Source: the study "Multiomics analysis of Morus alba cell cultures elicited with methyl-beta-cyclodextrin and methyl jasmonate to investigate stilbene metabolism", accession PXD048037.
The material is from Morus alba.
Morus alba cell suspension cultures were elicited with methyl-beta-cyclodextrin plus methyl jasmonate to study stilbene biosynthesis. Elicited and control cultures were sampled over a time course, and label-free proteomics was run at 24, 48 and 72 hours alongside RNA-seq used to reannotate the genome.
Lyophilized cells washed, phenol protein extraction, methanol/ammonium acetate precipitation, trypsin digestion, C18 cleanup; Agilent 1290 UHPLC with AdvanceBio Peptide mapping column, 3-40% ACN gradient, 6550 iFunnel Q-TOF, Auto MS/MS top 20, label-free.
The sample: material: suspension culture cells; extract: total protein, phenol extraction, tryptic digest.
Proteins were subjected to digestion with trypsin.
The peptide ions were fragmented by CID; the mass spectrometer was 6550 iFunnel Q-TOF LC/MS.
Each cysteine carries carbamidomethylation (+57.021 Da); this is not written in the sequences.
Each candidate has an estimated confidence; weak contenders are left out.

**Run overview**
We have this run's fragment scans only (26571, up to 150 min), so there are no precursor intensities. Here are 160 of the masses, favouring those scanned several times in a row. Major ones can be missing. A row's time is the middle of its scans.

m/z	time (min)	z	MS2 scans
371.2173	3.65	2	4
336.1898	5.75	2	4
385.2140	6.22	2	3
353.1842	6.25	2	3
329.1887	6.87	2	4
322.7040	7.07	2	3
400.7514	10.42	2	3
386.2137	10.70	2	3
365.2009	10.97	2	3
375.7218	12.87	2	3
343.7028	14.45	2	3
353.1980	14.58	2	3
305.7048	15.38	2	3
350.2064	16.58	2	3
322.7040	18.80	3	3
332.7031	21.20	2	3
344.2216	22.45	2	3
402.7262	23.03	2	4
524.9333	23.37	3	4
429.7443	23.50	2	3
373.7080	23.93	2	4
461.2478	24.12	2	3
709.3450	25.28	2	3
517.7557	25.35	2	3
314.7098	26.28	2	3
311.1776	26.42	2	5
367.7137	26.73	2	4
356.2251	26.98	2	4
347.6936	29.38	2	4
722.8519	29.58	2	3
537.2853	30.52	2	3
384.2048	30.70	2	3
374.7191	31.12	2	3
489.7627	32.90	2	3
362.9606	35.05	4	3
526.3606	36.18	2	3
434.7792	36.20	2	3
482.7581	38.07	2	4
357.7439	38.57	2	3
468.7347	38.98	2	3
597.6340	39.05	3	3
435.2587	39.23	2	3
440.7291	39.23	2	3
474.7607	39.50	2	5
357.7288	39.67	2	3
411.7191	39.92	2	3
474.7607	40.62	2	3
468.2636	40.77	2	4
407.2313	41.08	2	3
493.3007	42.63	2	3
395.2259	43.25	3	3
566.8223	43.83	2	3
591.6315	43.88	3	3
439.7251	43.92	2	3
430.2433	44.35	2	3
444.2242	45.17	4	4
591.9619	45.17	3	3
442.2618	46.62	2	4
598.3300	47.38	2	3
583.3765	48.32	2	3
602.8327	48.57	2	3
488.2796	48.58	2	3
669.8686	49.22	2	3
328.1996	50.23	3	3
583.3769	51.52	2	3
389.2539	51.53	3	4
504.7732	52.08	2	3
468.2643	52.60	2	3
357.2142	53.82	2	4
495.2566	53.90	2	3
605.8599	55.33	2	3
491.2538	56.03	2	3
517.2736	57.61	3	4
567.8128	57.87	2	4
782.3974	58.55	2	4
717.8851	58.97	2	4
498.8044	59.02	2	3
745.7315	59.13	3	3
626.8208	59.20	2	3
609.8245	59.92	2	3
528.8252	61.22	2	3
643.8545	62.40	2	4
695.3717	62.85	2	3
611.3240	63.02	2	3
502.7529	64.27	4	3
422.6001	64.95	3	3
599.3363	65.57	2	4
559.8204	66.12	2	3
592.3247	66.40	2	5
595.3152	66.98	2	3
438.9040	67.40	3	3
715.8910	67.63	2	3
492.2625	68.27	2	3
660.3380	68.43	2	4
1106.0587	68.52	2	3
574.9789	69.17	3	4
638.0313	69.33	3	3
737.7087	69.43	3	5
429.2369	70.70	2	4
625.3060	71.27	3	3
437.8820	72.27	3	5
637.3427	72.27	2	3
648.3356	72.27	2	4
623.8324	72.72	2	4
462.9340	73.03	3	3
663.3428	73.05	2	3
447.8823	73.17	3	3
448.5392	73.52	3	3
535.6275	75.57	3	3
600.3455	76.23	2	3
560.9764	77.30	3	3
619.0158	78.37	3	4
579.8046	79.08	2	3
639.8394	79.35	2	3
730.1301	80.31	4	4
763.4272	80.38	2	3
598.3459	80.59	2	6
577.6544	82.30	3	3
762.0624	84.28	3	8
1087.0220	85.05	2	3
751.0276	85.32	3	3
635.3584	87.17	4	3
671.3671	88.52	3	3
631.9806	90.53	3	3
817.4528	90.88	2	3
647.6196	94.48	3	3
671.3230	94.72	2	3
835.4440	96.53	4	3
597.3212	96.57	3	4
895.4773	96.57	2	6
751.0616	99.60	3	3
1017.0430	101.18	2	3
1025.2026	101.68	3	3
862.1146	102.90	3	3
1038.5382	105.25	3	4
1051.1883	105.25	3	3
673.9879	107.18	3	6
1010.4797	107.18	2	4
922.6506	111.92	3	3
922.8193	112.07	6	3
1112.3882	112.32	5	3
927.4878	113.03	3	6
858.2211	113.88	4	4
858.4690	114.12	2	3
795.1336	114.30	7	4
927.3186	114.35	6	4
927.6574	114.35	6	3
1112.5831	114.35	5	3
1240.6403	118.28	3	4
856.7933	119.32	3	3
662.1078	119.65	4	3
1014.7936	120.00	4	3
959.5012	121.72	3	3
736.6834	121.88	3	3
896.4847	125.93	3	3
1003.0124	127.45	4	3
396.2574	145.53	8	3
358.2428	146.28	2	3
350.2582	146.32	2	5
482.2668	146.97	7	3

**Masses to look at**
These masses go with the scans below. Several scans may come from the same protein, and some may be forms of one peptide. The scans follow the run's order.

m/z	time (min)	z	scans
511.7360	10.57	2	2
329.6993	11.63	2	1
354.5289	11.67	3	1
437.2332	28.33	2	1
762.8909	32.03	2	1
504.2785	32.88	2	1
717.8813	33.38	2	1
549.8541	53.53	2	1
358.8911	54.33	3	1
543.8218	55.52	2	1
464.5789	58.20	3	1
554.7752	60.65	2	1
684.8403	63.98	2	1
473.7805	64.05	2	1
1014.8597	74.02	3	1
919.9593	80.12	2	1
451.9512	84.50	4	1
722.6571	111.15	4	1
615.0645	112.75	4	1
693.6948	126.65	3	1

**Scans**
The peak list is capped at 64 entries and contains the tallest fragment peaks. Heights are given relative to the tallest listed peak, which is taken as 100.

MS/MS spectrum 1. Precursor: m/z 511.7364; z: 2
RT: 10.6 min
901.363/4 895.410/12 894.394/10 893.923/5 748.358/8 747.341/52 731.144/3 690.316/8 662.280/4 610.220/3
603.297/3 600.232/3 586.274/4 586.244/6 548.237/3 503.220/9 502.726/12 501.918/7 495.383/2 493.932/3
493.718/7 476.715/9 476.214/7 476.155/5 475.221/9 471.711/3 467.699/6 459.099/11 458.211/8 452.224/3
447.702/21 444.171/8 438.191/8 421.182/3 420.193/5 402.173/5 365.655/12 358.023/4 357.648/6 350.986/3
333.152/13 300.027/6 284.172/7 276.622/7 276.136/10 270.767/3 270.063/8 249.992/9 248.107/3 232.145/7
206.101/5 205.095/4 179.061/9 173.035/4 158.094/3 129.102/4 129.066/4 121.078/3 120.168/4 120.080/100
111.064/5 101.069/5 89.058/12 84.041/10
Match: QFGSQNGGVE
Assignment confidence: 80%
Fragment annotation: 475.221 y5, 690.316 y7, 747.341 y8, 894.394 y9, 276.136 b2, 333.152 b3, 420.193 b4, 548.237 b5, 662.280 b6, 586.244 y6-NH3, 402.173 b4-H2O, 101.069 a1, 502.726 precursor-H2O^2, 503.220 precursor-NH3^2, 120.080 immonium F

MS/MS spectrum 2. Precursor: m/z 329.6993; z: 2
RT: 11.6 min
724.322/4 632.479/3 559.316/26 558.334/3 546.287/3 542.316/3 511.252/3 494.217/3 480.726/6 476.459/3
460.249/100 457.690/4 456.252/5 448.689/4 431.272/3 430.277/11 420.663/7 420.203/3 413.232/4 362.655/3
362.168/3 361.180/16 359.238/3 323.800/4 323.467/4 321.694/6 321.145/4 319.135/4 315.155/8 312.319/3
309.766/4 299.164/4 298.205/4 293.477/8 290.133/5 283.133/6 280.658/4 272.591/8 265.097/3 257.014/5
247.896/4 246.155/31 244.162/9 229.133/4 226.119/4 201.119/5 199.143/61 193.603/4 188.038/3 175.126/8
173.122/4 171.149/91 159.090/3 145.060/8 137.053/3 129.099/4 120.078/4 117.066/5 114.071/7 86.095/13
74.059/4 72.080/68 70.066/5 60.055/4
Match: none found

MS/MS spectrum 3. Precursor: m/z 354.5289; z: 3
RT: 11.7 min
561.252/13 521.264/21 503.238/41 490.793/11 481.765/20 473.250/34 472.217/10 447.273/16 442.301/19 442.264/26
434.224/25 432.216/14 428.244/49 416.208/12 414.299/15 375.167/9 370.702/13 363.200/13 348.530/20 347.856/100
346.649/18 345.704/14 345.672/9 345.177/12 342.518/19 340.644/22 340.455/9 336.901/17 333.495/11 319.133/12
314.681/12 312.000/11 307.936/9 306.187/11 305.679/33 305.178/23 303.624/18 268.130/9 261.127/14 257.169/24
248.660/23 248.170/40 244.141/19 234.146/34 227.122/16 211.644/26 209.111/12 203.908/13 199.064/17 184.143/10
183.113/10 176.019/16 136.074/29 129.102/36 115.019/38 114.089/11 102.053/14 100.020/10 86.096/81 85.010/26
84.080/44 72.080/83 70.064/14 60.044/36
Match: VKAEISEASK
Assignment confidence: 85%
Fragment annotation: 234.146 y2, 305.178 y3, 434.224 y4, 521.264 y5, 261.127 y5^2, 481.765 y9^2, 428.244 b4, 314.681 b6^2, 129.102 y1-H2O, 416.208 y4-H2O, 503.238 y5-H2O, 473.250 y9-NH3^2, 305.679 b6-H2O^2, 348.530 precursor-H2O^3, 442.264 internal KAEI, 60.044 immonium S, 72.080 immonium V, 84.080 immonium K-NH3, 86.096 immonium L/I, 102.053 immonium E

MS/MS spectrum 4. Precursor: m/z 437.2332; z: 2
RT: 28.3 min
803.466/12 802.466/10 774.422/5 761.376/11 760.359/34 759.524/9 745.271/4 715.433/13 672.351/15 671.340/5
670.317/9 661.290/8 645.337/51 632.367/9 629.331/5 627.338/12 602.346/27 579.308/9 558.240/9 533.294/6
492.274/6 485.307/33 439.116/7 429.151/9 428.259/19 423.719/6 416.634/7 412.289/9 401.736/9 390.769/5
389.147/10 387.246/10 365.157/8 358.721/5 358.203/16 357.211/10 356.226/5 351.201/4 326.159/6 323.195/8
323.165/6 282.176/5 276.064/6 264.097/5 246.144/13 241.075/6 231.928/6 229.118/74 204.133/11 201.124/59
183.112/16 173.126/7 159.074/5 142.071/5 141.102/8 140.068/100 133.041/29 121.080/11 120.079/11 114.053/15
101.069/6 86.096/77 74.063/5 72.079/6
Match: LDCPAIGK
Assignment confidence: 90%
Fragment annotation: 204.133 y2, 485.307 y5, 645.337 y6, 760.359 y7, 229.118 b2, 389.147 b3, 670.317 b6, 201.124 a2, 86.096 immonium L/I, 133.041 immonium C(cam)

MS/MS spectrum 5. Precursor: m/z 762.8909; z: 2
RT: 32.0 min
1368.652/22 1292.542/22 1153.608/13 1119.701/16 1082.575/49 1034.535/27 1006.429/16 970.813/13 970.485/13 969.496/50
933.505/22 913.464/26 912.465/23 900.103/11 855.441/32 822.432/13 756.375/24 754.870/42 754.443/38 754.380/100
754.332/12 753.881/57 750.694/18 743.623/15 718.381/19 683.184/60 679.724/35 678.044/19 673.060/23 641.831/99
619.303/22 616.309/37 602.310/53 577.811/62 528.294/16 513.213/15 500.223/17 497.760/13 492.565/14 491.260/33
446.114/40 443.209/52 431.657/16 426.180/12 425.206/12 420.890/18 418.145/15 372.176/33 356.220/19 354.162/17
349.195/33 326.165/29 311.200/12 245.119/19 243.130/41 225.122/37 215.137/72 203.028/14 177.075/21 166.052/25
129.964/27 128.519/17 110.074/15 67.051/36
Match: EIEAIGGHVQASASR
Assignment confidence: 99%
Fragment annotation: 491.260 y5, 718.381 y7, 855.441 y8, 912.465 y9, 969.496 y10, 1082.575 y11, 1153.608 y12, 641.831 y13^2, 243.130 b2, 372.176 b3, 443.209 b4, 1034.535 b10, 225.122 b2-H2O, 354.162 b3-H2O, 425.206 b4-H2O, 215.137 a2, 753.881 precursor-H2O^2, 754.380 precursor-NH3^2, 110.074 immonium H, 913.464 y9 iso1

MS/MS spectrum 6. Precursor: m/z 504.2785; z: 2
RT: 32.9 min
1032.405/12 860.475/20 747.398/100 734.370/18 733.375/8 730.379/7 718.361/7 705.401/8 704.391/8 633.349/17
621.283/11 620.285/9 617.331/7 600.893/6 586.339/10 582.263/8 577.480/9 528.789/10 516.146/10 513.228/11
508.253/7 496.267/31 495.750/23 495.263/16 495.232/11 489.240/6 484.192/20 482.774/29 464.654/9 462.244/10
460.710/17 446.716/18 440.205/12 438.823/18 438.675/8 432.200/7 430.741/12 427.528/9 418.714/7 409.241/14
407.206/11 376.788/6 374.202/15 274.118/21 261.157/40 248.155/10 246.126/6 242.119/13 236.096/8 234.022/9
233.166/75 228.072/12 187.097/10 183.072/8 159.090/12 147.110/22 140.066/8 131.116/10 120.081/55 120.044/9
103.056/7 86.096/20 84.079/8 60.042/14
Match: FLNDK[Carbamyl]VTK
Assignment confidence: 75%
Next best: FLNDKVTK[Carbamyl], probability 5%
These differ only in where the modification sits.
Fragment annotation under the best match: 147.110 y1, 248.155 y2, 633.349 y5, 747.398 y6, 374.202 y6^2, 860.475 y7, 430.741 y7^2, 261.157 b2, 233.166 a2, 495.263 precursor-H2O^2, 84.079 immonium K-NH3, 86.096 immonium L/I, 120.081 immonium F

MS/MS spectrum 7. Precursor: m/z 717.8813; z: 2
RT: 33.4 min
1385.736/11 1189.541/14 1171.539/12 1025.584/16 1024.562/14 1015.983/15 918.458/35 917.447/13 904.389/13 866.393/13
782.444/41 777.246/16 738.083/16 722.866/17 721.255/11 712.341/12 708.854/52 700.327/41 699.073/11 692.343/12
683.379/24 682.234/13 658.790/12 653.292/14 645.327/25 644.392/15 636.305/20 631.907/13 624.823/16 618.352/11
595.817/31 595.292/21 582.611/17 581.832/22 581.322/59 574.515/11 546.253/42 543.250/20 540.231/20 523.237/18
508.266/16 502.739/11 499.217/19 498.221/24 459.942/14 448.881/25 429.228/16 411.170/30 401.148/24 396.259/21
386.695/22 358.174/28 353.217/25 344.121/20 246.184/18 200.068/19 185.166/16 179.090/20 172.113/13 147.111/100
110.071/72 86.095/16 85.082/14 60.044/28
Match: WSHELVNHSVVK
Assignment confidence: 75%
Fragment annotation: 147.111 y1, 246.184 y2, 683.379 y6, 782.444 y7, 1024.562 y9, 581.322 y10^2, 624.823 y11^2, 411.170 b3, 653.292 b5, 866.393 b7, 1189.541 b10, 595.292 b10^2, 1171.539 b10-H2O, 636.305 b11-NH3^2, 708.854 precursor-H2O^2, 60.044 immonium S, 86.095 immonium L/I, 110.071 immonium H

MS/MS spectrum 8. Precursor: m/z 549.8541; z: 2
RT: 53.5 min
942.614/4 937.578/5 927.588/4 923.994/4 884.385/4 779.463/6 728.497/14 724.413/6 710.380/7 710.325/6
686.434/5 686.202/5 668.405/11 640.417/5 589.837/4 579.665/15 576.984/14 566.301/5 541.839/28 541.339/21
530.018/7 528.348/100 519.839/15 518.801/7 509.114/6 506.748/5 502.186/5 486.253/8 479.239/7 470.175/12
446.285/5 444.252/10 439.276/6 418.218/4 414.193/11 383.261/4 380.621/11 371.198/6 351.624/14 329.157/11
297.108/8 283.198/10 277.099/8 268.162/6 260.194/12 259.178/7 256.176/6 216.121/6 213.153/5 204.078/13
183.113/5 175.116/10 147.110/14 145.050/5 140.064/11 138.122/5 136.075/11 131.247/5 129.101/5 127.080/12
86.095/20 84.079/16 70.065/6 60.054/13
Match: ALADLALK[Carbamyl]LK
Assignment confidence: 25%
Fragment annotation: 147.110 y1, 260.194 y2, 728.497 y6, 371.198 b4, 668.405 b7, 129.101 y1-H2O, 541.339 precursor-NH3^2, 84.079 immonium K-NH3, 86.095 immonium L/I, 541.839 precursor-NH3^2 iso1

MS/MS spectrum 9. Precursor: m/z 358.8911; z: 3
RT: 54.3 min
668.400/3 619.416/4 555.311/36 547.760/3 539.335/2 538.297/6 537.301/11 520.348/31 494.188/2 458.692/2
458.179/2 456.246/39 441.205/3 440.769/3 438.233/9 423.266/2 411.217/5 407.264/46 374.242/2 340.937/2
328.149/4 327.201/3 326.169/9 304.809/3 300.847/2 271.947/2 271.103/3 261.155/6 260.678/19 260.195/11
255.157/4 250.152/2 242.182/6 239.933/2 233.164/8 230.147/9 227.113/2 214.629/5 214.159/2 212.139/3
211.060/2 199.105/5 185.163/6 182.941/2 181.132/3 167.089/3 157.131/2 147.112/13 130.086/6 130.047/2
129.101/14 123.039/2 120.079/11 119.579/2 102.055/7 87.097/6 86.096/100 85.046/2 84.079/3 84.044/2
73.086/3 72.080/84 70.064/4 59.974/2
Match: KTPEVIFLK
Assignment confidence: 99%
Fragment annotation: 147.112 y1, 260.195 y2, 407.264 y3, 520.348 y4, 260.678 y4^2, 619.416 y5, 423.266 y7^2, 230.147 b2, 327.201 b3, 456.246 b4, 555.311 b5, 668.400 b6, 129.101 y1-H2O, 130.086 y1-NH3, 212.139 b2-H2O, 438.233 b4-H2O, 537.301 b5-H2O, 326.169 internal PEV, 328.149 internal TPE, 374.242 internal IFL, 70.064 immonium P, 72.080 immonium V, 84.044 immonium E-H2O, 84.079 immonium K-NH3, 86.096 immonium L/I, 102.055 immonium E, 120.079 immonium F, 87.097 immonium L/I iso1

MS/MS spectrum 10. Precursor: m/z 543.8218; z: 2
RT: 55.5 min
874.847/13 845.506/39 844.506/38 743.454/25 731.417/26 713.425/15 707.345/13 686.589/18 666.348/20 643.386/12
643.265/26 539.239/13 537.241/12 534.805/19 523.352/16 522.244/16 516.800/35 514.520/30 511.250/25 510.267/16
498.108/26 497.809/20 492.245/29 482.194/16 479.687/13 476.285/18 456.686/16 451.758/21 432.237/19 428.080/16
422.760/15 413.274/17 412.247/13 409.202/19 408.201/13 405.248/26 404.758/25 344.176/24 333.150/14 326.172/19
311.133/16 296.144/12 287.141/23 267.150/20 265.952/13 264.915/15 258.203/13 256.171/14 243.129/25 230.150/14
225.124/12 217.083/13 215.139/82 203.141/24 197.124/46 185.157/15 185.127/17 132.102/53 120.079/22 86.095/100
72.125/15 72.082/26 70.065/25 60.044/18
Match: EITTTKPLAL
Assignment confidence: 95%
Fragment annotation: 132.102 y1, 203.141 y2, 413.274 y4, 743.454 y7, 844.506 y8, 422.760 y8^2, 243.129 b2, 344.176 b3, 185.127 y2-H2O, 225.124 b2-H2O, 326.172 b3-H2O, 215.139 a2, 534.805 precursor-H2O^2, 70.065 immonium P, 86.095 immonium L/I, 845.506 y8 iso1

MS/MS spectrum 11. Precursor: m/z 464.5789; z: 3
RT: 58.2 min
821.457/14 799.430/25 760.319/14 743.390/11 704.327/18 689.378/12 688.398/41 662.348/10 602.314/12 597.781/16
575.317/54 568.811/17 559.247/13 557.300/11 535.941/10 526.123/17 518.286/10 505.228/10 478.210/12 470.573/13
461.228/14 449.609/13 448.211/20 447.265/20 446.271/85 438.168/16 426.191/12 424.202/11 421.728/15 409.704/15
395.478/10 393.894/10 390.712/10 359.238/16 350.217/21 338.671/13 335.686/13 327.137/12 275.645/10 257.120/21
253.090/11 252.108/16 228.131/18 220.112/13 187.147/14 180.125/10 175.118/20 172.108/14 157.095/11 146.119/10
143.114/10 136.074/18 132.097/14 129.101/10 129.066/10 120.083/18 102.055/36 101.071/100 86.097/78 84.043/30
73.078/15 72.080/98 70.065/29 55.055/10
Match: GAQYGVQIESALR
Assignment confidence: 99%
Fragment annotation: 175.118 y1, 359.238 y3, 180.125 y3^2, 446.271 y4, 575.317 y5, 688.398 y6, 129.066 b2, 257.120 b3, 704.327 b7, 557.300 y5-H2O, 799.430 y7-NH3, 559.247 b6-NH3, 101.071 a2, 72.080 immonium V, 84.043 immonium E-H2O, 86.097 immonium L/I, 102.055 immonium E, 136.074 immonium Y

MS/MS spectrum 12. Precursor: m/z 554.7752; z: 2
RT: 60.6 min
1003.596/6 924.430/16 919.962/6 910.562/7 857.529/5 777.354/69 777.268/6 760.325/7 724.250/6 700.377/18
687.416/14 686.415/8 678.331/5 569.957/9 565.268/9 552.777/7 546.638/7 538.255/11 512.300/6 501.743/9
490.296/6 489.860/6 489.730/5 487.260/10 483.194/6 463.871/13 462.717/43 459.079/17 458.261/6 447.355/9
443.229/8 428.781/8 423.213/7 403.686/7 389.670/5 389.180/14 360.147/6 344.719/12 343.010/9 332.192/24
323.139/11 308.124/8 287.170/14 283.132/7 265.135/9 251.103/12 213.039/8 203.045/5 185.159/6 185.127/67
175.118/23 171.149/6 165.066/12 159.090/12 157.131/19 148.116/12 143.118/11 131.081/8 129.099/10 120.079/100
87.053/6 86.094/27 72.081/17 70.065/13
Match: ALFPDDFQR
Assignment confidence: 95%
Fragment annotation: 175.118 y1, 565.268 y4, 777.354 y6, 389.180 y6^2, 924.430 y7, 462.717 y7^2, 185.127 b2, 332.192 b3, 760.325 y6-NH3, 157.131 a2, 70.065 immonium P, 86.094 immonium L/I, 120.079 immonium F

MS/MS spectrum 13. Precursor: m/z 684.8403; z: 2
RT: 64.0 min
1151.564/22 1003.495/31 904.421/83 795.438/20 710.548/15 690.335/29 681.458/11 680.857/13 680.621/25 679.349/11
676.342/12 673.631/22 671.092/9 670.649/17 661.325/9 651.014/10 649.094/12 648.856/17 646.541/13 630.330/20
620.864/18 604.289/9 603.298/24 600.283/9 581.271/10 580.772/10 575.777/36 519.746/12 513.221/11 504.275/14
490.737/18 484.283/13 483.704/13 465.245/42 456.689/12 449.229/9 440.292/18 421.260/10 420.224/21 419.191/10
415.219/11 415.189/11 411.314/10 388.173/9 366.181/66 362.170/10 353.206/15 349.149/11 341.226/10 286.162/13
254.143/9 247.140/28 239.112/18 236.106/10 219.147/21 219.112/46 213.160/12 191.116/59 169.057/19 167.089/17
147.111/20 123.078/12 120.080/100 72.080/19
Match: FAFVDVSPEETK
Assignment confidence: 99%
Fragment annotation: 147.111 y1, 603.298 y5, 690.335 y6, 904.421 y8, 1003.495 y9, 575.777 y10^2, 219.112 b2, 366.181 b3, 465.245 b4, 679.349 b6, 661.325 b6-H2O, 191.116 a2, 362.170 internal FVD, 72.080 immonium V, 120.080 immonium F

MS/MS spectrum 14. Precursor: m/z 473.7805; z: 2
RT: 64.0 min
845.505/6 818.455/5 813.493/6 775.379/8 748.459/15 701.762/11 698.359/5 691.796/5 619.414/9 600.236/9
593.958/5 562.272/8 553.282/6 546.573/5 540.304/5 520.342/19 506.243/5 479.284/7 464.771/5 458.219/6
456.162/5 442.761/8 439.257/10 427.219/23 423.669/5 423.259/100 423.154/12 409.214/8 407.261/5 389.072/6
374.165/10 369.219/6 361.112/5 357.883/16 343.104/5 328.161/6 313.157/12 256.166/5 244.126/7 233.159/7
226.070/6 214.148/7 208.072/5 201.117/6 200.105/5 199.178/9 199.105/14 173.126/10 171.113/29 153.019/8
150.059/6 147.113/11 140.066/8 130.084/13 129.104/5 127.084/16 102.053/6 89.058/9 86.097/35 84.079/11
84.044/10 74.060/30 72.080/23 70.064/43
Relative to scan 9, this peptide measures about 128.11 Da lighter. Recurring here: scan 9's y1, y3, y4, y5 and y7^2. Moved by the same mass: that scan's b6 to 540.304 (b5 here).
Match: TPEVIFLK
Assignment confidence: 90%
Fragment annotation: 147.113 y1, 407.261 y3, 520.342 y4, 619.414 y5, 748.459 y6, 845.505 y7, 423.259 y7^2, 199.105 b2, 427.219 b4, 540.304 b5, 130.084 y1-NH3, 409.214 b4-H2O, 74.060 a1, 171.113 a2, 464.771 precursor-H2O^2, 439.257 internal PEVI, 70.064 immonium P, 72.080 immonium V, 84.044 immonium E-H2O, 84.079 immonium K-NH3, 86.097 immonium L/I, 102.053 immonium E

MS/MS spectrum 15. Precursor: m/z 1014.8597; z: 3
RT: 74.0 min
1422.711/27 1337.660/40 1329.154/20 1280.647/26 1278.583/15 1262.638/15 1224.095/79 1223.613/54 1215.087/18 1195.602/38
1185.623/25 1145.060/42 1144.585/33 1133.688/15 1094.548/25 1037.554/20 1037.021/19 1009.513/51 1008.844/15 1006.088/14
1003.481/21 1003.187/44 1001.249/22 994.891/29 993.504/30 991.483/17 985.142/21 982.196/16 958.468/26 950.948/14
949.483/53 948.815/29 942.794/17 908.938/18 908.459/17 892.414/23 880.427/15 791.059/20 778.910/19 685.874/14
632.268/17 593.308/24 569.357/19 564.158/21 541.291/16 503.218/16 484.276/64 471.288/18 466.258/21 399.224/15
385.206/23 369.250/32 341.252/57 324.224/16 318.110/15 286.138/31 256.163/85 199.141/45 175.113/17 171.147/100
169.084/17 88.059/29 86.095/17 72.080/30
Match: VVGIDLGTTNSAVGAMEGGKPTIVTNAEGQR
Assignment confidence: 90%
Fragment annotation: 1185.623 y11, 593.308 y11^2, 685.874 y13^2, 778.910 y15^2, 908.459 y18^2, 993.504 y20^2, 1037.021 y21^2, 1144.585 y23^2, 1223.613 y25^2, 1337.660 y27^2, 1422.711 y29^2, 948.815 y29^3, 199.141 b2, 256.163 b3, 369.250 b4, 484.276 b5, 949.483 y19-NH3^2, 1215.087 y25-NH3^2, 1329.154 y27-NH3^2, 466.258 b5-H2O, 171.147 a2, 341.252 a4, 1008.844 precursor-H2O^3, 286.138 internal GID, 318.110 internal MEG, 385.206 internal VGID, 399.224 internal GIDL, 72.080 immonium V, 86.095 immonium L/I

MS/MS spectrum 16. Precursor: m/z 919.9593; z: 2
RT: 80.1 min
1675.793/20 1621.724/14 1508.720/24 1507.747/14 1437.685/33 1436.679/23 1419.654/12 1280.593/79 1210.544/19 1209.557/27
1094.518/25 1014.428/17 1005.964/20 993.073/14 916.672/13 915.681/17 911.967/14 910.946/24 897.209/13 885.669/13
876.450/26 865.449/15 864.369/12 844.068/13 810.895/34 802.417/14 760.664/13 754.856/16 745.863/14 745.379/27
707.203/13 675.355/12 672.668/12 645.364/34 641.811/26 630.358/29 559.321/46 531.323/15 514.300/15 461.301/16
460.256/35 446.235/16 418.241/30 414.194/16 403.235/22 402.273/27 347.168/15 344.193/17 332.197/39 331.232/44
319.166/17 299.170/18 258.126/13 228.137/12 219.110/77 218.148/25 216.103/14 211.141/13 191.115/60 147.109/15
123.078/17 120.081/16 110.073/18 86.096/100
Match: AFIAGVADDNGYGWAIAK
Assignment confidence: 99%
Fragment annotation: 218.148 y2, 331.232 y3, 402.273 y4, 645.364 y6, 865.449 y8, 1094.518 y10, 1209.557 y11, 1280.593 y12, 1436.679 y14, 1507.747 y15, 810.895 y16^2, 219.110 b2, 332.197 b3, 403.235 b4, 460.256 b5, 559.321 b6, 630.358 b7, 745.379 b8, 745.863 y15-NH3^2, 1419.654 b14-H2O, 1675.793 b17-NH3, 191.115 a2, 531.323 a6, 910.946 precursor-H2O^2, 299.170 internal AGVA, 86.096 immonium L/I, 120.081 immonium F, 1437.685 y14 iso1

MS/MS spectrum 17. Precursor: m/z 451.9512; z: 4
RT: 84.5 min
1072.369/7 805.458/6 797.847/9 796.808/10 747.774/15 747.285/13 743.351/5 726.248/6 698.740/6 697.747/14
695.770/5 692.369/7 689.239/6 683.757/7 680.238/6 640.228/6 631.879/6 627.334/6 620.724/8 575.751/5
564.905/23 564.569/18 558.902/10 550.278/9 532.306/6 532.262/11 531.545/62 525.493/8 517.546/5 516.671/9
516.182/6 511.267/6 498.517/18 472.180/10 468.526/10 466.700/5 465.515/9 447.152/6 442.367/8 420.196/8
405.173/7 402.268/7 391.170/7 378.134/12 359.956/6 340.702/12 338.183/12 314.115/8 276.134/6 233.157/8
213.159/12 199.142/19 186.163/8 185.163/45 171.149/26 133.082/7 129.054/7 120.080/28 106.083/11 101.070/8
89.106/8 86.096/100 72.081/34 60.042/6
Match: no reliable match

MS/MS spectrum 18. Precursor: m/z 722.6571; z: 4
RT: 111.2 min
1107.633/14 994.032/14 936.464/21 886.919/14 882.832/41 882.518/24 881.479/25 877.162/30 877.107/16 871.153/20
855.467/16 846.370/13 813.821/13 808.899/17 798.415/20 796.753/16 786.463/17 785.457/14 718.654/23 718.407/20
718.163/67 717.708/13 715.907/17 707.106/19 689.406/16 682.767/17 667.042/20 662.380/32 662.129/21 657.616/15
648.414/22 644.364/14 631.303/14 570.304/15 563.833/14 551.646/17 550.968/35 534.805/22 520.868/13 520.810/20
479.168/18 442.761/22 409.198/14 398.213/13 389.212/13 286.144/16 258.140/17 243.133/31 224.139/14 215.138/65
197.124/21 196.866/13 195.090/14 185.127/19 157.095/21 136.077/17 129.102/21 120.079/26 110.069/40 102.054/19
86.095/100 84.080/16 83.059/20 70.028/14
Match: EITTTKPLALLGHGITDIEVHFLQIK
Assignment confidence: 60%
Fragment annotation: 648.414 y5, 785.457 y6, 563.833 y9^2, 1107.633 y20^2, 882.518 y24^3, 662.129 y24^4, 243.133 b2, 442.761 b8^2, 881.479 b17^2, 129.102 y1-H2O, 994.032 b19-NH3^2, 102.054 a1, 215.138 a2, 718.163 precursor-H2O^4, 718.407 precursor-NH3^4, 84.080 immonium K-NH3, 86.095 immonium L/I, 110.069 immonium H, 120.079 immonium F, 662.380 y24^4 iso1, 718.654 precursor-NH3^4 iso1

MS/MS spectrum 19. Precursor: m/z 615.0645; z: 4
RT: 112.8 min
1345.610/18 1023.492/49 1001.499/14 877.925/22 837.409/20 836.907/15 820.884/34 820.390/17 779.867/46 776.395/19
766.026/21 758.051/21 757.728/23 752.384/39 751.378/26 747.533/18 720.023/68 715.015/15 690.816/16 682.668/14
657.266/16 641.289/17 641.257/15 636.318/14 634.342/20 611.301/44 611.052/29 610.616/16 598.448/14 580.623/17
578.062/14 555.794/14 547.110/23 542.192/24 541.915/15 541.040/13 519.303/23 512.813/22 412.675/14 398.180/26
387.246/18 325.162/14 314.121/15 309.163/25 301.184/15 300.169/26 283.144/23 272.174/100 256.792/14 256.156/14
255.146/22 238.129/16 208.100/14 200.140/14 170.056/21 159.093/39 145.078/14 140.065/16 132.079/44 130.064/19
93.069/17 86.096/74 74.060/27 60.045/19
Match: unknown

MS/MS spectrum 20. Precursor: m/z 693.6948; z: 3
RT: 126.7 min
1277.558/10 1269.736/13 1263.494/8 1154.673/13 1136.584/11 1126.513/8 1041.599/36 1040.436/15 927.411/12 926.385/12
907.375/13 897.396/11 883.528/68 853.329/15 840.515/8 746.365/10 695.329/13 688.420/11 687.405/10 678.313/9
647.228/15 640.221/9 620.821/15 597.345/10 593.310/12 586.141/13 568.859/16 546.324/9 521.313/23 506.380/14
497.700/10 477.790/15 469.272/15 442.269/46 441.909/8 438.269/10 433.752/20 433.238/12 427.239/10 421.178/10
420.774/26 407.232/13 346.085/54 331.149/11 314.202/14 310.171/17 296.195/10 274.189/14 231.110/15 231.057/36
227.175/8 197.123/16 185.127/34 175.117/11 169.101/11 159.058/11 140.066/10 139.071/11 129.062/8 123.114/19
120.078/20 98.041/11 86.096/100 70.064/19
Match: DDDFFTALISAPVEK[Carbamyl]LVR
Assignment confidence: 85%
Fragment annotation: 175.117 y1, 274.189 y2, 687.405 y5, 883.528 y7, 442.269 y7^2, 477.790 y8^2, 1041.599 y9, 521.313 y9^2, 1154.673 y10, 231.057 b2, 346.085 b3, 640.221 b5, 433.752 y7-NH3^2, 469.272 y8-NH3^2, 907.375 b8-H2O, 185.127 internal AL, 227.175 internal LI, 433.238 internal FTAL, 70.064 immonium P, 86.096 immonium L/I, 120.078 immonium F

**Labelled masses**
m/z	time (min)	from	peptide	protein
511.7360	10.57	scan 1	QFGSQNGGVE (uncertain)	Acyl-coenzyme A oxidase (W9SEB7), if the peptide is right
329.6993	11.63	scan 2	unlabelled	-
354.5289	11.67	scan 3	VKAEISEASK	a-MPP
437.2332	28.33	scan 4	LDCPAIGK	Stromal 70 kDa heat shock-related protein (W9R0D5)
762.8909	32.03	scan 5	EIEAIGGHVQASASR	a-MPP
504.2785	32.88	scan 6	FLNDK[Carbamyl]VTK (site uncertain)	Stromal 70 kDa heat shock-related protein (W9R0D5)
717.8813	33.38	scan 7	WSHELVNHSVVK (uncertain)	-
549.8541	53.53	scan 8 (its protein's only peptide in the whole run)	ALADLALK[Carbamyl]LK (only a guess)	Glycosyltransferase (W9SSJ3), if the peptide is right (rests on one peptide)
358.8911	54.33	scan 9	KTPEVIFLK	Thioredoxin H-type 1 (W9S3Z3)
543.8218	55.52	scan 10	EITTTKPLAL	CHI3
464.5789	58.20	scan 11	GAQYGVQIESALR	CHI3
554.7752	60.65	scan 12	ALFPDDFQR	Phosphorylated carbohydrates phosphatase (W9S5E8)
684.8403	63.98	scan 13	FAFVDVSPEETK	Protein TIC 40, chloroplastic (W9R4M4)
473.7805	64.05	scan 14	TPEVIFLK	Thioredoxin H-type 1 (W9S3Z3)
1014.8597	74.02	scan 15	VVGIDLGTTNSAVGAMEGGKPTIVTNAEGQR	Stromal 70 kDa heat shock-related protein (W9R0D5)
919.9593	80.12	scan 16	AFIAGVADDNGYGWAIAK	Enoyl-[acyl-carrier-protein] reductase [NADH], chloroplastic (W9QYC5)
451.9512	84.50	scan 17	unlabelled	-
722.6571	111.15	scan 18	EITTTKPLALLGHGITDIEVHFLQIK (uncertain)	CHI3, if the peptide is right
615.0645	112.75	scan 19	unlabelled	-
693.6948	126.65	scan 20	DDDFFTALISAPVEK[Carbamyl]LVR	CHI3

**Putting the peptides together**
- Scans 3 and 5: 2 peptides of Complex III subunit II (a-MPP, Q948V5, Morus alba). These scans cover residues 138-152 and 194-203 of its 506 residues.
- Scans 4, 6 and 15: 3 peptides of Stromal 70 kDa heat shock-related protein (L484_002330, W9R0D5, Morus notabilis). These scans cover residues 69-99, 166-173 and 195-202 of its 707 residues.
- Scans 9 and 14: 2 peptides of Thioredoxin H-type 1 (L484_021898, W9S3Z3, Morus notabilis). These scans cover residues 114-122 of its 174 residues.
- Scans 10, 11 and 20: 3 peptides of Chalcone-flavonone isomerase family protein (CHI3, A0A0M4KLL4, Morus alba). These scans cover residues 16-25, 71-88 and 97-109 of its 208 residues. Scan 18 may belong here too.